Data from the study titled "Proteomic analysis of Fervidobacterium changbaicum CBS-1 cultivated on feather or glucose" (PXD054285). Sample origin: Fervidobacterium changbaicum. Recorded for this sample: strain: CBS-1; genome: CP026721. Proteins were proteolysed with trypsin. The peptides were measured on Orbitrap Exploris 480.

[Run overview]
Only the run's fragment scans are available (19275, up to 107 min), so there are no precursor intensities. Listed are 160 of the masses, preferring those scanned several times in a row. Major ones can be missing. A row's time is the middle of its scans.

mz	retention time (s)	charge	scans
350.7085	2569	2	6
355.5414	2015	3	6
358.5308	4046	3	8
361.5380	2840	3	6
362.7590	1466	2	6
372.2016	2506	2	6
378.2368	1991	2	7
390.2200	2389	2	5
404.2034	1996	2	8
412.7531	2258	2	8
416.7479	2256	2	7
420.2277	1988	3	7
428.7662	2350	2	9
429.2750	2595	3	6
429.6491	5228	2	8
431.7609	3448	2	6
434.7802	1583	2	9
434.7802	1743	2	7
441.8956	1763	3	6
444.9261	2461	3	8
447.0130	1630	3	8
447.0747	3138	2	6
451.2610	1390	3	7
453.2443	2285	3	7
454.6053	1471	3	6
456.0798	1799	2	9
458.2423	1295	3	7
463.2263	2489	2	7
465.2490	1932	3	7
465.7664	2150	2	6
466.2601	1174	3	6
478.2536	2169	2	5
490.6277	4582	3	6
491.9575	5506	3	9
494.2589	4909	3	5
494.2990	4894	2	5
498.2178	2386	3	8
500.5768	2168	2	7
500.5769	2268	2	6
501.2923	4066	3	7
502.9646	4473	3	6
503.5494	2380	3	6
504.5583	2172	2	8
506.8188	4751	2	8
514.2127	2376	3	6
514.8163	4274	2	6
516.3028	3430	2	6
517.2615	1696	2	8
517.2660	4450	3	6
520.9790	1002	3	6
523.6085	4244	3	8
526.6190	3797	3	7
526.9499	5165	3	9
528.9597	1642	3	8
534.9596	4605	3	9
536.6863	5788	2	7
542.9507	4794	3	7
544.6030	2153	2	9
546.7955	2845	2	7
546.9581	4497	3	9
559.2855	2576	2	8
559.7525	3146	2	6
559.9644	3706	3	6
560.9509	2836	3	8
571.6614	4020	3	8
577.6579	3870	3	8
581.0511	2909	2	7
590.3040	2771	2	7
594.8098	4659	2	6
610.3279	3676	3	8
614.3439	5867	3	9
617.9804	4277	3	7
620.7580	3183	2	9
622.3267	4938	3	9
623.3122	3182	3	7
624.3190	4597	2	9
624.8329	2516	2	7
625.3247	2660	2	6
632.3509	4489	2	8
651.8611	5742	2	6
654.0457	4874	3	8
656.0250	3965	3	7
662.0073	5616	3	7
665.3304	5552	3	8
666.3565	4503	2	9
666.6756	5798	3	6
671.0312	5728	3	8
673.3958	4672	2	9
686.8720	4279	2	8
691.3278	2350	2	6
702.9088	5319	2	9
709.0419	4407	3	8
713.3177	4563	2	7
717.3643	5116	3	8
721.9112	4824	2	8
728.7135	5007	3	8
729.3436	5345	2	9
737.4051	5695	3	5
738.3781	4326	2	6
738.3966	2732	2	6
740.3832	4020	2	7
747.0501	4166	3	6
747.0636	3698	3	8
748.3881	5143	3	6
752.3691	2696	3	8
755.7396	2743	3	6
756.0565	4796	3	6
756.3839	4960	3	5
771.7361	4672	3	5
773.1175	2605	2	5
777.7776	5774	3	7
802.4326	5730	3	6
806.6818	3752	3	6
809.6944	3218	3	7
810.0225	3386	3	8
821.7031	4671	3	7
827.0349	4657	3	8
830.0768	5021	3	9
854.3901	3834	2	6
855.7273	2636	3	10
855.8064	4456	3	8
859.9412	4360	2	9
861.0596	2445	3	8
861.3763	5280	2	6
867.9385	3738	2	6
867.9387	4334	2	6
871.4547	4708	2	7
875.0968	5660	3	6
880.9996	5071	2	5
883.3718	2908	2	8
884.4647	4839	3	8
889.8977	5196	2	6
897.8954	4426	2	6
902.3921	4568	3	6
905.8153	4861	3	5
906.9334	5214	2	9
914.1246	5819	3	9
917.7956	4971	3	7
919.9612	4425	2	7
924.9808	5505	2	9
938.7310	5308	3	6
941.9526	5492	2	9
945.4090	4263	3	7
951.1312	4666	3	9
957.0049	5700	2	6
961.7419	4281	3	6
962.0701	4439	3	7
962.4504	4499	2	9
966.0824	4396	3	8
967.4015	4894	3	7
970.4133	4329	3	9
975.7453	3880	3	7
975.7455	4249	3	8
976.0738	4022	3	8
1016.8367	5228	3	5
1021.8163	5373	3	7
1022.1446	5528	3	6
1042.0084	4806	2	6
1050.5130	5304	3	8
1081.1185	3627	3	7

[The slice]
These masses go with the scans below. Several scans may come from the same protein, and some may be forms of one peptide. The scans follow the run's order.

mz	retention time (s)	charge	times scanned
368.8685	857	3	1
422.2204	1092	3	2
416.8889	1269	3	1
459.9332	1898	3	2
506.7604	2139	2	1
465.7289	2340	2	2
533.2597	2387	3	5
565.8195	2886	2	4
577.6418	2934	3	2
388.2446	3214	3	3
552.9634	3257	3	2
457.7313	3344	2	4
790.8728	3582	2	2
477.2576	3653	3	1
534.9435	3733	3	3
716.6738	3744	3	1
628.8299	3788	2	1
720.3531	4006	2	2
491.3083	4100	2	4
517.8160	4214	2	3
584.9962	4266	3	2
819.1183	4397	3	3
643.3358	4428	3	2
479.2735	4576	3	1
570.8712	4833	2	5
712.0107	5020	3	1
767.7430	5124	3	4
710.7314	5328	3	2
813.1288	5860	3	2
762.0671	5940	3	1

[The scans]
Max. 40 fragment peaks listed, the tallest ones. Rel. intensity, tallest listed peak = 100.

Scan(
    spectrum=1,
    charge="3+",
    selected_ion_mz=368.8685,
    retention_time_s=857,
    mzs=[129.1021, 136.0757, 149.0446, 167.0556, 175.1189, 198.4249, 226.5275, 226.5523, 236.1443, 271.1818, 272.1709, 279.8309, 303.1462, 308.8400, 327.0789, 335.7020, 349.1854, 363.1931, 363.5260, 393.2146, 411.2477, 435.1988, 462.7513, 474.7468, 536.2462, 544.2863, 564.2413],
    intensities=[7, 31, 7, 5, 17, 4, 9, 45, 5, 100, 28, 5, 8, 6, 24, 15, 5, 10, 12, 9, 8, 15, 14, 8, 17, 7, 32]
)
What each peak is:
* 175.1189 = y1+ +R
* 272.1709 = y2+ +P
* 271.1818 = y4++ +IR
* 335.7020 = y5++ +E
* 393.2146 = y6++ +D
* 435.1988 = b3+ +YRD
* 564.2413 = b4+ +E
* 411.2477 = y3-NH3+
* 462.7513 = y7-NH3++
* 303.1462 = b2-NH3+
* 536.2462 = a4+
* 363.1931 = prec-NH3+++
* 136.0757 = immonium Y
* 363.5260 = prec-NH3+++ iso1
ID: YRDEIRPR (confidence 0.99)
From: Proline--tRNA ligase (proS, A0ABX5QQ04)

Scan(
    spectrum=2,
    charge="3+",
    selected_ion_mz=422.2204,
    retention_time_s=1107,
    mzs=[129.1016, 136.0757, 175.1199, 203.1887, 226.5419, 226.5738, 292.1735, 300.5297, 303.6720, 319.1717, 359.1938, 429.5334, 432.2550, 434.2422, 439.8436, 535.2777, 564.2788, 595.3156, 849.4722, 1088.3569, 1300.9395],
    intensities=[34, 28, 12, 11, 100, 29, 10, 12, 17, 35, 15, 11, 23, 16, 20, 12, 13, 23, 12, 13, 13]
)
What each peak is:
* 175.1199 = y1+ +R
* 319.1717 = y3+ +SG
* 432.2550 = y4+ +L
* 595.3156 = y5+ +Y
* 136.0757 = immonium Y
ID: KHTVGM[+15.9949]YLSGR (confidence 0.90)

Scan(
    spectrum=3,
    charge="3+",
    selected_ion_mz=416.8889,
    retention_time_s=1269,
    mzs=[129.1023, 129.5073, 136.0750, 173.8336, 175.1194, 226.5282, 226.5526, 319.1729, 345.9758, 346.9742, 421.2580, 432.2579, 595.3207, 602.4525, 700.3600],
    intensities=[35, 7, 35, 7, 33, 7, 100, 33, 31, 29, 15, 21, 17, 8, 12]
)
Relative to scan 2, this peptide measures about 15.99 Da lighter. Shared peaks include scan 2's y1+, y3+, y4+ and y5+.
What each peak is:
* 175.1194 = y1+ +R
* 319.1729 = y3+ +SG
* 432.2579 = y4+ +L
* 595.3207 = y5+ +Y
* 136.0750 = immonium Y
ID: KHTVGMYLSGR (confidence 0.90)

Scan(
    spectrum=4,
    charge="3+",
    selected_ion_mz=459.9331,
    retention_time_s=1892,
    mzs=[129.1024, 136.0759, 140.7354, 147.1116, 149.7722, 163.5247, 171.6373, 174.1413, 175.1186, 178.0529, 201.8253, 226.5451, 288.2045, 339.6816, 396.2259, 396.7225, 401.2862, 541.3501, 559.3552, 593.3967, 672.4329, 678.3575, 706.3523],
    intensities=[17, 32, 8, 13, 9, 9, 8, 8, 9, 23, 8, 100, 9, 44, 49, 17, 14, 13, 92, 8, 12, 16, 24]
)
What each peak is:
* 175.1186 = y1+ +R
* 288.2045 = y2+ +I
* 401.2862 = y3+ +I
* 559.3552 = y5+ +GT
* 672.4329 = y6+ +I
* 706.3523 = b5+
* 541.3501 = y5-H2O+
* 678.3575 = a5+
* 136.0759 = immonium Y
ID: KREEYIGTIIR (confidence 0.99)

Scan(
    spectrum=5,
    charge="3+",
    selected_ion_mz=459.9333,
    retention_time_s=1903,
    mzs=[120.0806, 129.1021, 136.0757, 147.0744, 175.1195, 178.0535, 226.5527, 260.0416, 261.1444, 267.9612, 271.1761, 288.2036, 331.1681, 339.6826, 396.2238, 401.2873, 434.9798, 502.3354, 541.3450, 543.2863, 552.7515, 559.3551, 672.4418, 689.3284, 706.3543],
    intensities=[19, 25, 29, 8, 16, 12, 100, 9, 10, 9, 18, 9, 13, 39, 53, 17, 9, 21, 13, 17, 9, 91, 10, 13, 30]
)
Same precursor as scan 4 and at about the same time. The peaks in common include that scan's b5+, y1+, y2+, y3+, y5+ and y6+.
What each peak is:
* 175.1195 = y1+ +R
* 288.2036 = y2+ +I
* 401.2873 = y3+ +I
* 502.3354 = y4+ +T
* 559.3551 = y5+ +G
* 672.4418 = y6+ +I
* 543.2863 = b4+
* 706.3543 = b5+ +Y
* 271.1761 = y2-NH3+
* 541.3450 = y5-H2O+
* 689.3284 = b5-NH3+
* 136.0757 = immonium Y
ID: KREEYIGTIIR (confidence 0.99)

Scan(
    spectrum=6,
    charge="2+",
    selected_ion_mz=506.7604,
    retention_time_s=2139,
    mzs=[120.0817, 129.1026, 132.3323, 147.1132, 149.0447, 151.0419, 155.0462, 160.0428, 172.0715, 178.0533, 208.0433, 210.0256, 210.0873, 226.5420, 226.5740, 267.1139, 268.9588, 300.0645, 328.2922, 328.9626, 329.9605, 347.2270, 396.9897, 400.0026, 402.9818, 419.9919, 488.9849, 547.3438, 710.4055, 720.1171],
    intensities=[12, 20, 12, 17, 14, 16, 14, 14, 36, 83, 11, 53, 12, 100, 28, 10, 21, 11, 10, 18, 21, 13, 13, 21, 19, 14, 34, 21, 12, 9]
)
What each peak is:
* 147.1132 = y1+ +K
* 347.2270 = y3+ +TV
* 547.3438 = y5+ +TV
* 710.4055 = y6+ +Y
* 172.0715 = b2+ +GN
* 129.1026 = y1-H2O+
* 155.0462 = b2-NH3+
ID: GNMYTVTVK (confidence 0.99)
From: ABC transporter substrate-binding protein (CBS1_04840, A0ABX5QRL8)

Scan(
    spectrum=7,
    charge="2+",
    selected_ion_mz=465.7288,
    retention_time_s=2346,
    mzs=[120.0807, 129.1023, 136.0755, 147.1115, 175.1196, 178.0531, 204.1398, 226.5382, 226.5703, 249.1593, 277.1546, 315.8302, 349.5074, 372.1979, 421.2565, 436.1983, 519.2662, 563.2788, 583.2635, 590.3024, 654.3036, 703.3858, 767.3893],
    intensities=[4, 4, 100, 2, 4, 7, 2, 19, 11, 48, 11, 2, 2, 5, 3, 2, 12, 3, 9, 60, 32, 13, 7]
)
What each peak is:
* 175.1196 = y1+ +R
* 436.1983 = y3+ +NM[+15.9949]
* 583.2635 = y4+ +F
* 654.3036 = y5+ +A
* 767.3893 = y6+ +L
* 277.1546 = b2+ +YL
* 372.1979 = y3-CH4SO+
* 519.2662 = y4-CH4SO+
* 590.3024 = y5-CH4SO+
* 703.3858 = y6-CH4SO+
* 249.1593 = a2+
* 120.0807 = immonium F
* 136.0755 = immonium Y
ID: YLAFNM[+15.9949]R (confidence 0.99)
From: ABC transporter substrate-binding protein (CBS1_04840, A0ABX5QRL8)

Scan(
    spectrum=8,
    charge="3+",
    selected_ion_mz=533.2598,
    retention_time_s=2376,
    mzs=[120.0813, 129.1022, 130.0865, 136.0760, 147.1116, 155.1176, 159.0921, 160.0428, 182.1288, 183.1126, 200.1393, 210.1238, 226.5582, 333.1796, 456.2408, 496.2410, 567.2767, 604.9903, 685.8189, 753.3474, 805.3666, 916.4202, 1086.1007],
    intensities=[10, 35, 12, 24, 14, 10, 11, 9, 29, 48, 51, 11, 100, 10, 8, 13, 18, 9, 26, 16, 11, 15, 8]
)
What each peak is:
* 147.1116 = y1+ +K
* 333.1796 = y3+ +GE
* 496.2410 = y4+ +Y
* 567.2767 = y5+ +A
* 753.3474 = y6+ +W
* 916.4202 = y7+ +Y
* 685.8189 = y11++
* 129.1022 = y1-H2O+
* 130.0865 = y1-NH3+
* 210.1238 = b2-H2O+
* 200.1393 = a2+
* 136.0760 = immonium Y
* 159.0921 = immonium W
ID: QVPNDKYWAYGEK (confidence 0.99)
From: ABC transporter substrate-binding protein (CBS1_04840, A0ABX5QRL8)

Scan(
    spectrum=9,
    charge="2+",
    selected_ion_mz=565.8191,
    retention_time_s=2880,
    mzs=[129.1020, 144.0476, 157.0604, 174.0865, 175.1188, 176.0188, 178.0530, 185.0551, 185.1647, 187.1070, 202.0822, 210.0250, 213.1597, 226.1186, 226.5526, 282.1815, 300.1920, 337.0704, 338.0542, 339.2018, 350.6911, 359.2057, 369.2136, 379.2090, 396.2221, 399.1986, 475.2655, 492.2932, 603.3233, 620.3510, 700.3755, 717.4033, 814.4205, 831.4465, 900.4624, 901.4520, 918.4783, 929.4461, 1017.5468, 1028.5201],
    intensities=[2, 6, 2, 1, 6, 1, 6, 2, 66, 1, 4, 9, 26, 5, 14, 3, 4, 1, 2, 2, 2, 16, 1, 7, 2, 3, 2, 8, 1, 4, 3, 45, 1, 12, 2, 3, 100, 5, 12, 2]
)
What each peak is:
* 175.1188 = y1+ +R
* 379.2090 = y3+ +GF
* 492.2932 = y4+ +L
* 620.3510 = y5+ +Q
* 717.4033 = y6+ +P
* 359.2057 = y6++
* 831.4465 = y7+ +N
* 918.4783 = y8+ +S
* 1017.5468 = y9+ +V
* 213.1597 = b2+ +IV
* 300.1920 = b3+ +S
* 475.2655 = y4-NH3+
* 603.3233 = y5-NH3+
* 700.3755 = y6-NH3+
* 350.6911 = y6-NH3++
* 814.4205 = y7-NH3+
* 900.4624 = y8-H2O+
* 901.4520 = y8-NH3+
* 282.1815 = b3-H2O+
* 396.2221 = b4-H2O+
* 185.1647 = a2+
* 174.0865 = internal SN-CO
* 187.1070 = internal VS
* 202.0822 = internal SN
* 226.1186 = internal PQ
* 339.2018 = internal PQL
ID: IVSNPQLGFR (confidence 0.99)
From: ABC transporter substrate-binding protein (CBS1_04840, A0ABX5QRL8)

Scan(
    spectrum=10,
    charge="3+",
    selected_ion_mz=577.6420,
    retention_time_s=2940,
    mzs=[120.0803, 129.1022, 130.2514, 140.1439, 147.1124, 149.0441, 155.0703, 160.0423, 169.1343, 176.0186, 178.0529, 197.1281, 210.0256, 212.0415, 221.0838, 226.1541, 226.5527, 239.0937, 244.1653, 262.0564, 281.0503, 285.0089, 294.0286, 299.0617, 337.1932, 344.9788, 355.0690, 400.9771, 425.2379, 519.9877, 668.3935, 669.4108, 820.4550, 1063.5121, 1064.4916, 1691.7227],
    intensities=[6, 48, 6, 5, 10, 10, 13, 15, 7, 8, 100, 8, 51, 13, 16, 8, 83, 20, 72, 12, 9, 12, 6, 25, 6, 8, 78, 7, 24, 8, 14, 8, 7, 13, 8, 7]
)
What each peak is:
* 147.1124 = y1+ +K
* 244.1653 = y2+ +P
* 668.3935 = y6+
* 1063.5121 = b9+
* 129.1022 = y1-H2O+
* 226.1541 = y2-H2O+
* 120.0803 = b3-H2O++
ID: KAGFKWDTEPVIDPK (confidence 0.60)
From: ABC transporter substrate-binding protein (CBS1_04840, A0ABX5QRL8), if the peptide is right

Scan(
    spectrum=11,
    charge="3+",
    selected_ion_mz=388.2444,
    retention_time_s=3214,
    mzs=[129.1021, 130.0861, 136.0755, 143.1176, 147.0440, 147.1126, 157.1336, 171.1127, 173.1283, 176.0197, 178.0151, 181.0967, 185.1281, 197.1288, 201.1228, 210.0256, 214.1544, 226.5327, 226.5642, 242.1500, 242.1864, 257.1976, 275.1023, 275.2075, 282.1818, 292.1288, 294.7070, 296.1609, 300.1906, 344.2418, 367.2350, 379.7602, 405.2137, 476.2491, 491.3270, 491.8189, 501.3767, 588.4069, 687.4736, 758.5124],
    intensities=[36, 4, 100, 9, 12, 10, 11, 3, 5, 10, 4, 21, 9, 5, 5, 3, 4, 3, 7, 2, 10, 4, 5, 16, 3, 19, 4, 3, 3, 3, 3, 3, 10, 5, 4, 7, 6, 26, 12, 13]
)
What each peak is:
* 147.1126 = y1+ +K
* 275.2075 = y2+ +K
* 501.3767 = y4+ +LL
* 588.4069 = y5+ +S
* 294.7070 = y5++
* 687.4736 = y6+ +V
* 344.2418 = y6++
* 758.5124 = y7+ +A
* 379.7602 = y7++
* 292.1288 = b2+ +YQ
* 405.2137 = b3+ +L
* 476.2491 = b4+ +A
* 129.1021 = y1-H2O+
* 130.0861 = y1-NH3+
* 257.1976 = y2-H2O+
* 491.3270 = y9-H2O++
* 491.8189 = y9-NH3++
* 275.1023 = b2-NH3+
* 143.1176 = internal AV-CO
* 157.1336 = internal LA-CO
* 171.1127 = internal AV
* 173.1283 = internal SL-CO
* 185.1281 = internal LA
* 201.1228 = internal SL
* 214.1544 = internal QL-CO
* 242.1500 = internal QL
* 242.1864 = internal LK
* 282.1818 = internal VSL-H2O
* 300.1906 = internal VSL
* 136.0755 = immonium Y
ID: YQLAVSLLKK (confidence 0.99)
From: ABC transporter substrate-binding protein (CBS1_04840, A0ABX5QRL8)

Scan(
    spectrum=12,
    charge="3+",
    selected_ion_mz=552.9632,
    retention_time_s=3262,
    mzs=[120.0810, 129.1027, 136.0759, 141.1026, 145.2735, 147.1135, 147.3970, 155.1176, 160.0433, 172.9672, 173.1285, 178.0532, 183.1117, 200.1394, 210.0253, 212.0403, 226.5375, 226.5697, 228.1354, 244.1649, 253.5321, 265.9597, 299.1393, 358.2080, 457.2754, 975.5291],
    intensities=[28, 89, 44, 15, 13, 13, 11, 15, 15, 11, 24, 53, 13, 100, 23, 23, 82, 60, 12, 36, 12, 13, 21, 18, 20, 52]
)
What each peak is:
* 147.1135 = y1+ +K
* 244.1649 = y2+ +P
* 358.2080 = y3+ +N
* 457.2754 = y4+ +V
* 975.5291 = y10+
* 228.1354 = b2+ +NI
* 129.1027 = y1-H2O+
* 200.1394 = a2+
* 120.0810 = immonium F
* 136.0759 = immonium Y
ID: NIYYKGGGFSIVNPK (confidence 0.90)
From: ABC transporter substrate-binding protein (CBS1_04840, A0ABX5QRL8)

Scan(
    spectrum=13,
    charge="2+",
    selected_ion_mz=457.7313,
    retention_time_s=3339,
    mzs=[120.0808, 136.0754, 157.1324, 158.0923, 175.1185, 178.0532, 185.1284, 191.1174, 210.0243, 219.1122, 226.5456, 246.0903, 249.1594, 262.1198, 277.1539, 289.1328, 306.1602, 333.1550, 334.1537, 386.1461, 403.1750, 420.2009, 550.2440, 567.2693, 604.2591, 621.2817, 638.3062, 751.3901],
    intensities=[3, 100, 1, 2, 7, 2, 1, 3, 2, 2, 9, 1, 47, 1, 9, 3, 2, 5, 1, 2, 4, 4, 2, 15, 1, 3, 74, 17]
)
Compared with scan 7, this peptide measures about 16.00 Da lighter. Recurring here: that scan's b2+ and y1+. Shifted by that mass: that scan's y3+ to 420.2009, y4+ to 567.2693, y5+ to 638.3062, y6+ to 751.3901.
What each peak is:
* 175.1185 = y1+ +R
* 306.1602 = y2+ +M
* 420.2009 = y3+ +N
* 567.2693 = y4+ +F
* 638.3062 = y5+ +A
* 751.3901 = y6+ +L
* 277.1539 = b2+ +YL
* 158.0923 = y1-NH3+
* 289.1328 = y2-NH3+
* 403.1750 = y3-NH3+
* 550.2440 = y4-NH3+
* 621.2817 = y5-NH3+
* 249.1594 = a2+
* 157.1324 = internal LA-CO
* 185.1284 = internal LA
* 191.1174 = internal AF-CO
* 219.1122 = internal AF
* 246.0903 = internal NM
* 262.1198 = internal FN
* 333.1550 = internal AFN
* 120.0808 = immonium F
* 136.0754 = immonium Y
ID: YLAFNMR (confidence 0.99)
From: ABC transporter substrate-binding protein (CBS1_04840, A0ABX5QRL8)

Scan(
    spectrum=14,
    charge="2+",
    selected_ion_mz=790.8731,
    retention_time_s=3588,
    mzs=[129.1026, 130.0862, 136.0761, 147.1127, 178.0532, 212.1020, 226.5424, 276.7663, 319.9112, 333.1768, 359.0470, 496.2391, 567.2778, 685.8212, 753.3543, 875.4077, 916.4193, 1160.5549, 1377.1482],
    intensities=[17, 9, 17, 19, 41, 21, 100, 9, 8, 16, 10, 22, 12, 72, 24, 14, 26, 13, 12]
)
Against scan 8, the neutral mass is about 17.03 Da lighter. Shared peaks include scan 8's y1+, y3+, y4+, y5+, y6+, y7+ and y11++.
What each peak is:
* 147.1127 = y1+ +K
* 333.1768 = y3+ +GE
* 496.2391 = y4+ +Y
* 567.2778 = y5+ +A
* 753.3543 = y6+ +W
* 916.4193 = y7+ +Y
* 685.8212 = y11++
* 129.1026 = y1-H2O+
* 130.0862 = y1-NH3+
* 212.1020 = internal PN
* 136.0761 = immonium Y
ID: [-17.0265]-QVPNDKYWAYGEK (confidence 0.99)
From: ABC transporter substrate-binding protein (CBS1_04840, A0ABX5QRL8)

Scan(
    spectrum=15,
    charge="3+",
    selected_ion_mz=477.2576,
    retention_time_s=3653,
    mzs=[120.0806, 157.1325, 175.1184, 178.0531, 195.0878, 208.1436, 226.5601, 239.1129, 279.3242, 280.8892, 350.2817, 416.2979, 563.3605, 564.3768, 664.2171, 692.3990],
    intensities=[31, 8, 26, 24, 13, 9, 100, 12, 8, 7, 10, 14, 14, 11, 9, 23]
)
What each peak is:
* 175.1184 = y1+ +R
* 416.2979 = y3+ +LK
* 563.3605 = y4+ +F
* 692.3990 = y5+ +E
* 239.1129 = b2+ +TH
* 120.0806 = immonium F
ID: THWEALEFLKR (confidence 0.99)

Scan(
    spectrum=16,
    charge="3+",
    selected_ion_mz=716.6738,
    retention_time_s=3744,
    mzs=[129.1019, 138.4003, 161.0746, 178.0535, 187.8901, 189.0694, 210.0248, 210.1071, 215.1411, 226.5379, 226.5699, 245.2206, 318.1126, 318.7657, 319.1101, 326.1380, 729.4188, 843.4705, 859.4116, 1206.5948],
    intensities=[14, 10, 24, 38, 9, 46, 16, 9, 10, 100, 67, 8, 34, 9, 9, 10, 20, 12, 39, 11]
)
What each peak is:
* 729.4188 = y6+
* 1206.5948 = y11+
* 859.4116 = y16++
* 189.0694 = b2+ +GM
* 318.1126 = b3+ +E
* 129.1019 = y1-H2O+
* 161.0746 = a2+
ID: GMEIPGGNWGGAYEPEKVEK (confidence 0.90)
From: ABC transporter substrate-binding protein (CBS1_04840, A0ABX5QRL8)

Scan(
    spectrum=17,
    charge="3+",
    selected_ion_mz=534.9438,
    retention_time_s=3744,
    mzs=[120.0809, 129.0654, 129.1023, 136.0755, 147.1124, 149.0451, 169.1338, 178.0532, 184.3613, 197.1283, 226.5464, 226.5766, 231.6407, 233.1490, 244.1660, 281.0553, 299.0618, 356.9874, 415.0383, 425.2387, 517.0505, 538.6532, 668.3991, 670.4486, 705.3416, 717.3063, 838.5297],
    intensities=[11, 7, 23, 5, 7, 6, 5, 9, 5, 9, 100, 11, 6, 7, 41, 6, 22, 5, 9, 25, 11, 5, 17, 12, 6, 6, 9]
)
What each peak is:
* 147.1124 = y1+ +K
* 244.1660 = y2+ +P
* 668.3991 = y6+
* 129.0654 = b2+ +AG
* 705.3416 = b6+
* 129.1023 = y1-H2O+
* 425.2387 = internal PVID
* 120.0809 = immonium F
ID: AGFKWDTEPVIDPK (confidence 0.90)
From: ABC transporter substrate-binding protein (CBS1_04840, A0ABX5QRL8)

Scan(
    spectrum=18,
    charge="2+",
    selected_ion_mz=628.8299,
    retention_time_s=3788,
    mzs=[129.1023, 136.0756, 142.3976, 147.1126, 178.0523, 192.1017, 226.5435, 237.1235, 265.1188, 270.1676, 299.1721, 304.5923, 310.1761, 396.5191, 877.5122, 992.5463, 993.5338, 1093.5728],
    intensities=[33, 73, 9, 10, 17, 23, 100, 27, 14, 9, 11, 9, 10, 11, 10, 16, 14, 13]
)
What each peak is:
* 147.1126 = y1+ +K
* 310.1761 = y2+ +Y
* 877.5122 = y8+
* 992.5463 = y9+ +D
* 1093.5728 = y10+ +T
* 265.1188 = b2+ +YT
* 129.1023 = y1-H2O+
* 237.1235 = a2+
* 299.1721 = internal IAN
* 136.0756 = immonium Y
ID: YTDGIANLVYK (confidence 0.99)

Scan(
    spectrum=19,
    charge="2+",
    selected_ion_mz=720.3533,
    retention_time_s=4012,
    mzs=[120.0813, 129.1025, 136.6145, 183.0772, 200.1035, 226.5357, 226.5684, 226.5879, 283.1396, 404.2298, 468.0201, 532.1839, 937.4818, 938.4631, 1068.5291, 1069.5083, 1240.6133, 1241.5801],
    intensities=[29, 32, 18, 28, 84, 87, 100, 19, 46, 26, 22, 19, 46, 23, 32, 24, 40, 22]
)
What each peak is:
* 404.2298 = y3+ +WAK
* 937.4818 = y7+
* 1068.5291 = y8+ +M
* 1240.6133 = y10+ +TA
* 200.1035 = b2+ +AQ
* 129.1025 = y1-H2O+
* 183.0772 = b2-NH3+
* 283.1396 = b3-H2O+
ID: AQTAMYIEQWAK (confidence 0.90)
From: ABC transporter substrate-binding protein (CBS1_04840, A0ABX5QRL8)

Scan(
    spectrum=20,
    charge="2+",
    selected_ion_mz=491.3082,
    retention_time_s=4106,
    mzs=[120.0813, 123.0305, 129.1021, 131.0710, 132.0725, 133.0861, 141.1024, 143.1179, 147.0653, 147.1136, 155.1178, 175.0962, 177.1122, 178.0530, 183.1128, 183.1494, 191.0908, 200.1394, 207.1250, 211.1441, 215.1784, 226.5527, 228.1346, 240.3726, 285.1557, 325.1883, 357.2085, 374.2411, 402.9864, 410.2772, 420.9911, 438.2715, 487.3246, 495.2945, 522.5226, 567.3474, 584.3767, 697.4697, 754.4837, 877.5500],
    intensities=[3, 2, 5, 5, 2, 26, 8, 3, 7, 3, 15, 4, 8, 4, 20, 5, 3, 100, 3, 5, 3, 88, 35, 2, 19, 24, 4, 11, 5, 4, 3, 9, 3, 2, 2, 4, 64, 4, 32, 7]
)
What each peak is:
* 147.1136 = y1+ +K
* 374.2411 = y3+ +NL
* 487.3246 = y4+ +L
* 584.3767 = y5+ +P
* 697.4697 = y6+ +I
* 754.4837 = y7+ +G
* 228.1346 = b2+ +NI
* 285.1557 = b3+ +G
* 495.2945 = b5+ +IP
* 129.1021 = y1-H2O+
* 357.2085 = y3-NH3+
* 567.3474 = y5-NH3+
* 200.1394 = a2+
* 183.1494 = internal IP-CO
* 211.1441 = internal IP
* 325.1883 = internal PLN
* 438.2715 = internal IPLN
ID: NIGIPLNLK (confidence 0.99)
From: ABC transporter substrate-binding protein (CBS1_04840, A0ABX5QRL8)

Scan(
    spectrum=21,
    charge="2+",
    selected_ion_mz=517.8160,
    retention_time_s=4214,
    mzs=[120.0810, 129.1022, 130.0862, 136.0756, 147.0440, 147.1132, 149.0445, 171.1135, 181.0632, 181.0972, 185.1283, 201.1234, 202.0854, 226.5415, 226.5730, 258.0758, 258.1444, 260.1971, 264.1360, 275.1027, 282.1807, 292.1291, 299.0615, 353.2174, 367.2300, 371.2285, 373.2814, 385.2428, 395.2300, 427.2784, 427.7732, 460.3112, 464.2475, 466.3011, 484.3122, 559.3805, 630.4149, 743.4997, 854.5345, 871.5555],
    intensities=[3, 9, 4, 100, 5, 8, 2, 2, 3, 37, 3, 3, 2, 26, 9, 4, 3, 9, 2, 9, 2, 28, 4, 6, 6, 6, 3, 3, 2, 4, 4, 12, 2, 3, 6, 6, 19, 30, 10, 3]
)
Relative to scan 11, the neutral mass is about 128.09 Da lighter. Recurring here: scan 11's b2+ and y1+. Shifted by that mass: that scan's y4+ to 373.2814 (y3+ here), y5+ to 460.3112 (y4+ here), y6+ to 559.3805 (y5+ here), y7+ to 630.4149 (y6+ here).
What each peak is:
* 147.1132 = y1+ +K
* 260.1971 = y2+ +L
* 373.2814 = y3+ +L
* 460.3112 = y4+ +S
* 559.3805 = y5+ +V
* 630.4149 = y6+ +A
* 743.4997 = y7+ +L
* 871.5555 = y8+ +Q
* 292.1291 = b2+ +YQ
* 129.1022 = y1-H2O+
* 130.0862 = y1-NH3+
* 854.5345 = y8-NH3+
* 427.2784 = y8-H2O++
* 427.7732 = y8-NH3++
* 275.1027 = b2-NH3+
* 264.1360 = a2+
* 171.1135 = internal AV
* 185.1283 = internal LA
* 201.1234 = internal SL
* 258.1444 = internal AVS
* 371.2285 = internal LAVS
* 136.0756 = immonium Y
ID: YQLAVSLLK (confidence 0.99)
From: ABC transporter substrate-binding protein (CBS1_04840, A0ABX5QRL8)

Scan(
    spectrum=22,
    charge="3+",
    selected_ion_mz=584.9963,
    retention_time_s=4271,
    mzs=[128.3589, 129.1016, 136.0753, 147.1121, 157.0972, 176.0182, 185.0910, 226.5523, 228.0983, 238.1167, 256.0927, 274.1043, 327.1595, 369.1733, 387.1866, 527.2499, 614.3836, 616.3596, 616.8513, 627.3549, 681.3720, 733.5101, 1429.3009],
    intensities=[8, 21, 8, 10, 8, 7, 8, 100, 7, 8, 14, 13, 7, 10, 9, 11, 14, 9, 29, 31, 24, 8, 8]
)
What each peak is:
* 147.1121 = y1+ +K
* 614.3836 = y5+
* 627.3549 = y12++
* 274.1043 = b3+ +DGT
* 387.1866 = b4+ +L
* 129.1016 = y1-H2O+
* 256.0927 = b3-H2O+
* 369.1733 = b4-H2O+
ID: DGTLIPSAAAEIPKIEK (confidence 0.90)
From: ABC transporter substrate-binding protein (CBS1_04840, A0ABX5QRL8)

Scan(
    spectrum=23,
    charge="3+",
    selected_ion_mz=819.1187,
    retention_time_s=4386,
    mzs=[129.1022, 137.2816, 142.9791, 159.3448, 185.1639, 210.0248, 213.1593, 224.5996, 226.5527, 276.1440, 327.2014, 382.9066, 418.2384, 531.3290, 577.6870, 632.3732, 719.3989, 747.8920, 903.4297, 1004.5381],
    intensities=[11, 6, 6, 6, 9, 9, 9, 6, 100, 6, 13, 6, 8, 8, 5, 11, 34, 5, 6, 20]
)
What each peak is:
* 418.2384 = y4+
* 531.3290 = y5+ +L
* 632.3732 = y6+ +T
* 719.3989 = y7+ +S
* 1004.5381 = y10+ +GEV
* 213.1593 = b2+ +VL
* 327.2014 = b3+ +N
* 185.1639 = a2+
ID: VLNIKPILTTDNEGEVSTLATAR (confidence 0.90)

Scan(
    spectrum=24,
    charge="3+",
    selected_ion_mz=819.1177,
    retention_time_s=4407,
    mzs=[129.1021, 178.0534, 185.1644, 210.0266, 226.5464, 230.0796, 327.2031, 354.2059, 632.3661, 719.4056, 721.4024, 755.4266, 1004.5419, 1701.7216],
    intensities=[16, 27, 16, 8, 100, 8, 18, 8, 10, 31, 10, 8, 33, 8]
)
The same precursor as scan 23 and at about the same time. The peaks in common include that scan's b3+, y6+, y7+ and y10+.
What each peak is:
* 632.3661 = y6+
* 719.4056 = y7+ +S
* 1004.5419 = y10+ +GEV
* 327.2031 = b3+ +VLN
* 185.1644 = a2+
ID: VLNIKPILTTDNEGEVSTLATAR (confidence 0.60)

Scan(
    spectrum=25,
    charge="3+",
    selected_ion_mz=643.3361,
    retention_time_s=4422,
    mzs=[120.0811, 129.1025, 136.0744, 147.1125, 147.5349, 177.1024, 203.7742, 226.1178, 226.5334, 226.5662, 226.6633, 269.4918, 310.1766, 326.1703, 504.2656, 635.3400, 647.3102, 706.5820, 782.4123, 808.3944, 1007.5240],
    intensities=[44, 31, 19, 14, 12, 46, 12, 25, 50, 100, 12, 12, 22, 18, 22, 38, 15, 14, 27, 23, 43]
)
What each peak is:
* 147.1125 = y1+ +K
* 310.1766 = y2+ +Y
* 635.3400 = y5+ +PEV
* 782.4123 = y6+ +F
* 1007.5240 = y8+ +PQ
* 504.2656 = y8++
* 808.3944 = b7+
* 129.1025 = y1-H2O+
* 177.1024 = a2+
* 226.1178 = internal PQ
* 326.1703 = internal PEV
* 120.0811 = immonium F
* 136.0744 = immonium Y
ID: GFSKYPQLPQFPEVYK (confidence 0.90)

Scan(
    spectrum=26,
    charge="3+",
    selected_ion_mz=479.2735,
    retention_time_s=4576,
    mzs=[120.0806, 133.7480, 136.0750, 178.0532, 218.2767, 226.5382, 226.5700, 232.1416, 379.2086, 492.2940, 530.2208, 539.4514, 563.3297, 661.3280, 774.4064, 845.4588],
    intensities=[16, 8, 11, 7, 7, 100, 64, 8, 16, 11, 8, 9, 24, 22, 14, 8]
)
What each peak is:
* 232.1416 = y2+ +GR
* 379.2086 = y3+ +F
* 492.2940 = y4+ +I
* 563.3297 = y5+ +A
* 661.3280 = b5+
* 774.4064 = b6+ +I
* 120.0806 = immonium F
ID: VFREEIVAIFGR (confidence 0.99)

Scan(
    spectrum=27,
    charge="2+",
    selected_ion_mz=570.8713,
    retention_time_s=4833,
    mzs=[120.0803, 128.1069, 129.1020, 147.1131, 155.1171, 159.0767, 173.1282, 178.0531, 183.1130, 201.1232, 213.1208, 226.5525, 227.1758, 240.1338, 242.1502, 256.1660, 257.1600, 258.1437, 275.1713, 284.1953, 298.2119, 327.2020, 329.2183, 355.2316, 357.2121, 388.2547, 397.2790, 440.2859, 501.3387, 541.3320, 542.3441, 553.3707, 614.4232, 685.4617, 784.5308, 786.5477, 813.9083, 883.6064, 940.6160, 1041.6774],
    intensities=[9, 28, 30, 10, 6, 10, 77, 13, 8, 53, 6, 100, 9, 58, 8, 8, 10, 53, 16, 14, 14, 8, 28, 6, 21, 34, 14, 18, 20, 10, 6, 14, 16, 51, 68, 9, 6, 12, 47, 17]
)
What each peak is:
* 147.1131 = y1+ +K
* 388.2547 = y4+ +ALG
* 501.3387 = y5+ +I
* 614.4232 = y6+ +I
* 784.5308 = y8+ +IG
* 883.6064 = y9+ +V
* 258.1437 = b3+ +SGL
* 357.2121 = b4+ +V
* 129.1020 = y1-H2O+
* 240.1338 = b3-H2O+
* 329.2183 = a4+
* 242.1502 = internal ALG
* 284.1953 = internal IGI
* 298.2119 = internal IIA
* 355.2316 = internal GIIA
* 397.2790 = internal IGII
ID: SGLVIGIIALGK (confidence 0.80) or SLGVIGIIALGK (confidence 0.15)

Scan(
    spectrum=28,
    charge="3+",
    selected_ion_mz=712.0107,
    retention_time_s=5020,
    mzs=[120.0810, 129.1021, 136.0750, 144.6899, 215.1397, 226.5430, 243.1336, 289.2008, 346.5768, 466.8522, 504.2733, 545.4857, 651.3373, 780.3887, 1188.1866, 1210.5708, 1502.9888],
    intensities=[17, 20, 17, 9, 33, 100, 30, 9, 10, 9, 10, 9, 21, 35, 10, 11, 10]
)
What each peak is:
* 504.2733 = y4+
* 651.3373 = y5+ +F
* 780.3887 = y6+ +E
* 243.1336 = b2+ +LE
* 215.1397 = a2+
* 120.0810 = immonium F
* 136.0750 = immonium Y
ID: LEAYFKDMQDIEFTVER (confidence 0.90)

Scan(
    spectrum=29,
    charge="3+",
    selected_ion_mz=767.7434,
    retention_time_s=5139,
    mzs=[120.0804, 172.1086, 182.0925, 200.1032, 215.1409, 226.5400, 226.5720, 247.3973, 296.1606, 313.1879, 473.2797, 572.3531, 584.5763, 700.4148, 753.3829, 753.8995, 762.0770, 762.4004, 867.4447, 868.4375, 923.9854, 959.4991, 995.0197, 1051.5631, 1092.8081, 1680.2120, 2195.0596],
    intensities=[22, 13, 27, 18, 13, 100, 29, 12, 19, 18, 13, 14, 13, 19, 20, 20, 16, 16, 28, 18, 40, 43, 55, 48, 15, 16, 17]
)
What each peak is:
* 473.2797 = y4+
* 572.3531 = y5+ +V
* 700.4148 = y6+ +Q
* 753.3829 = y12++
* 867.4447 = y14++ +ID
* 923.9854 = y15++ +L
* 959.4991 = y16++ +A
* 995.0197 = y17++ +A
* 1051.5631 = y18++ +I
* 200.1032 = b2+ +QA
* 313.1879 = b3+ +I
* 182.0925 = b2-H2O+
* 296.1606 = b3-NH3+
* 172.1086 = a2+
* 762.0770 = prec-NH3+++
* 120.0804 = immonium F
ID: QAIAALIDRDFIC[+57.0215]NQVLQGR (confidence 0.90)
From: ABC transporter substrate-binding protein (CBS1_04840, A0ABX5QRL8)

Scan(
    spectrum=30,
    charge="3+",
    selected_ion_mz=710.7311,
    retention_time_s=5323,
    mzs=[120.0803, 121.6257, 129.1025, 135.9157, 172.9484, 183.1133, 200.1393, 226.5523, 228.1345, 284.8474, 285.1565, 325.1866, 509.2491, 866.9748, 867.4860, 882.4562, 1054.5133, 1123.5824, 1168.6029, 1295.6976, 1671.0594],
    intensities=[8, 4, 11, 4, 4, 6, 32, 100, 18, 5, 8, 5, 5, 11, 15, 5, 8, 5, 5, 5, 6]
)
Against scan 20, the neutral mass is about 1148.57 Da heavier. Shared peaks include that scan's b2+ and b3+. Moved by the same mass: scan 20's y1+ to 1295.6976 (y11+ here).
What each peak is:
* 1054.5133 = y9+
* 1295.6976 = y11+ +KL
* 866.9748 = y15++
* 228.1345 = b2+ +NI
* 285.1565 = b3+ +G
* 129.1025 = y1-H2O+
* 200.1393 = a2+
* 325.1866 = internal PLN
* 120.0803 = immonium F
ID: NIGIPLNLKLTDFNEISTK (confidence 0.90)
From: ABC transporter substrate-binding protein (CBS1_04840, A0ABX5QRL8)

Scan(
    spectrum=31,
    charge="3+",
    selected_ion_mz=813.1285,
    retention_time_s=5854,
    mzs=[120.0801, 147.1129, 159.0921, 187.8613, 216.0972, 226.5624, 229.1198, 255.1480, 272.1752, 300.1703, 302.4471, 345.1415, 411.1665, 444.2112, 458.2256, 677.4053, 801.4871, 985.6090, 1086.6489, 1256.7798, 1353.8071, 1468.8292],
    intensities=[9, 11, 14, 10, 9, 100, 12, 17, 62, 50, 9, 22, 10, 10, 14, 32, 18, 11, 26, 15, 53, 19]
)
What each peak is:
* 147.1129 = y1+ +K
* 801.4871 = y7+
* 985.6090 = y9+ +AL
* 1086.6489 = y10+ +T
* 1256.7798 = y12+ +GI
* 1353.8071 = y13+ +P
* 677.4053 = y13++
* 1468.8292 = y14+ +D
* 300.1703 = b2+ +WL
* 272.1752 = a2+
* 216.0972 = internal SQ
* 229.1198 = internal EV
* 345.1415 = internal SQE
* 444.2112 = internal SQEV
* 458.2256 = internal LSQE
* 159.0921 = immonium W
ID: WLLSQEVIDPGITALNLGKIEK (confidence 0.90)
From: ABC transporter substrate-binding protein (CBS1_04840, A0ABX5QRL8)

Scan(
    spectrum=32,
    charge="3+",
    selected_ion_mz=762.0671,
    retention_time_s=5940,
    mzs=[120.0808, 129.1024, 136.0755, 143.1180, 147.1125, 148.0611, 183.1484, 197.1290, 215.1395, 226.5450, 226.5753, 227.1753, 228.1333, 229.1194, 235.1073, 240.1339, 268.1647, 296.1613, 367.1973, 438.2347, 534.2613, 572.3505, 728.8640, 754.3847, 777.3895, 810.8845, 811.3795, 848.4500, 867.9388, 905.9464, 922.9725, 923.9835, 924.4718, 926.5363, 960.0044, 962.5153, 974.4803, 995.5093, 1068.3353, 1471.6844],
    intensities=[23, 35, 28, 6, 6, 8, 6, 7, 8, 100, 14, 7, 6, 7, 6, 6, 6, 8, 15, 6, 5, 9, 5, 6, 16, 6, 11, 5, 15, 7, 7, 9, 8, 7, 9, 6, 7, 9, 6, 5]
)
Compared with scan 29, the neutral mass is about 17.03 Da lighter. Shared peaks include that scan's y5+ and y15++. Moved by the same mass: scan 29's b3+ to 296.1613.
What each peak is:
* 572.3505 = y5+
* 974.4803 = y8+ +C[+57.0215]NQ
* 923.9835 = y15++
* 296.1613 = b3+ +[-17.0265]-QAI
* 367.1973 = b4+ +A
* 438.2347 = b5+ +A
* 268.1647 = a3+
* 120.0808 = immonium F
ID: [-17.0265]-QAIAALIDRDFIC[+57.0215]NQVLQGR (confidence 0.90)
From: ABC transporter substrate-binding protein (CBS1_04840, A0ABX5QRL8)

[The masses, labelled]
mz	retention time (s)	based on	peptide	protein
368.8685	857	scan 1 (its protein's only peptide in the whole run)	YRDEIRPR	proS (rests on one peptide)
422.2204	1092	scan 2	KHTVGM[+15.9949]YLSGR	-
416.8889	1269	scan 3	KHTVGMYLSGR	-
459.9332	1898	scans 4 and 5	KREEYIGTIIR	-
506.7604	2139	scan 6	GNMYTVTVK	ABC transporter substrate-binding protein (A0ABX5QRL8)
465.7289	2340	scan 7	YLAFNM[+15.9949]R	ABC transporter substrate-binding protein (A0ABX5QRL8)
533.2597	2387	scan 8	QVPNDKYWAYGEK	ABC transporter substrate-binding protein (A0ABX5QRL8)
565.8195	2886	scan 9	IVSNPQLGFR	ABC transporter substrate-binding protein (A0ABX5QRL8)
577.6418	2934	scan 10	KAGFKWDTEPVIDPK (uncertain)	ABC transporter substrate-binding protein (A0ABX5QRL8), if the peptide is right
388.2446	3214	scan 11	YQLAVSLLKK	ABC transporter substrate-binding protein (A0ABX5QRL8)
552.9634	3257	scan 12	NIYYKGGGFSIVNPK	ABC transporter substrate-binding protein (A0ABX5QRL8)
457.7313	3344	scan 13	YLAFNMR	ABC transporter substrate-binding protein (A0ABX5QRL8)
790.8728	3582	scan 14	[-17.0265]-QVPNDKYWAYGEK	ABC transporter substrate-binding protein (A0ABX5QRL8)
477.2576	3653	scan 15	THWEALEFLKR	-
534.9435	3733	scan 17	AGFKWDTEPVIDPK	ABC transporter substrate-binding protein (A0ABX5QRL8)
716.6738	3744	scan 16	GMEIPGGNWGGAYEPEKVEK	ABC transporter substrate-binding protein (A0ABX5QRL8)
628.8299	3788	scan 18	YTDGIANLVYK	-
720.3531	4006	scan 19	AQTAMYIEQWAK	ABC transporter substrate-binding protein (A0ABX5QRL8)
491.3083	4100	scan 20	NIGIPLNLK	ABC transporter substrate-binding protein (A0ABX5QRL8)
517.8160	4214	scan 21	YQLAVSLLK	ABC transporter substrate-binding protein (A0ABX5QRL8)
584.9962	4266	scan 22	DGTLIPSAAAEIPKIEK	ABC transporter substrate-binding protein (A0ABX5QRL8)
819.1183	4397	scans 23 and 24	VLNIKPILTTDNEGEVSTLATAR	-
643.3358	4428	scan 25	GFSKYPQLPQFPEVYK	-
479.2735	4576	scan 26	VFREEIVAIFGR	-
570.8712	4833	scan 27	SGLVIGIIALGK (uncertain)	-
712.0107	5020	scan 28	LEAYFKDMQDIEFTVER	-
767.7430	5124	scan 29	QAIAALIDRDFIC[+57.0215]NQVLQGR	ABC transporter substrate-binding protein (A0ABX5QRL8)
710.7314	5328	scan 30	NIGIPLNLKLTDFNEISTK	ABC transporter substrate-binding protein (A0ABX5QRL8)
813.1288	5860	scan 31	WLLSQEVIDPGITALNLGKIEK	ABC transporter substrate-binding protein (A0ABX5QRL8)
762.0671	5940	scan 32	[-17.0265]-QAIAALIDRDFIC[+57.0215]NQVLQGR	ABC transporter substrate-binding protein (A0ABX5QRL8)

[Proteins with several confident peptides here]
- Scans 6, 7, 8, 9, 11, 12, 13, 14, 16, 17, 19, 20, 21, 22, 29, 30, 31 and 32: 15 peptides of ABC transporter substrate-binding protein (CBS1_04840, A0ABX5QRL8). These scans cover residues 63-79, 81-89, 116-135, 184-205, 214-241, 313-329, 340-359, 392-415 and 453-483 of its 604 residues. Scan 10 may belong here too.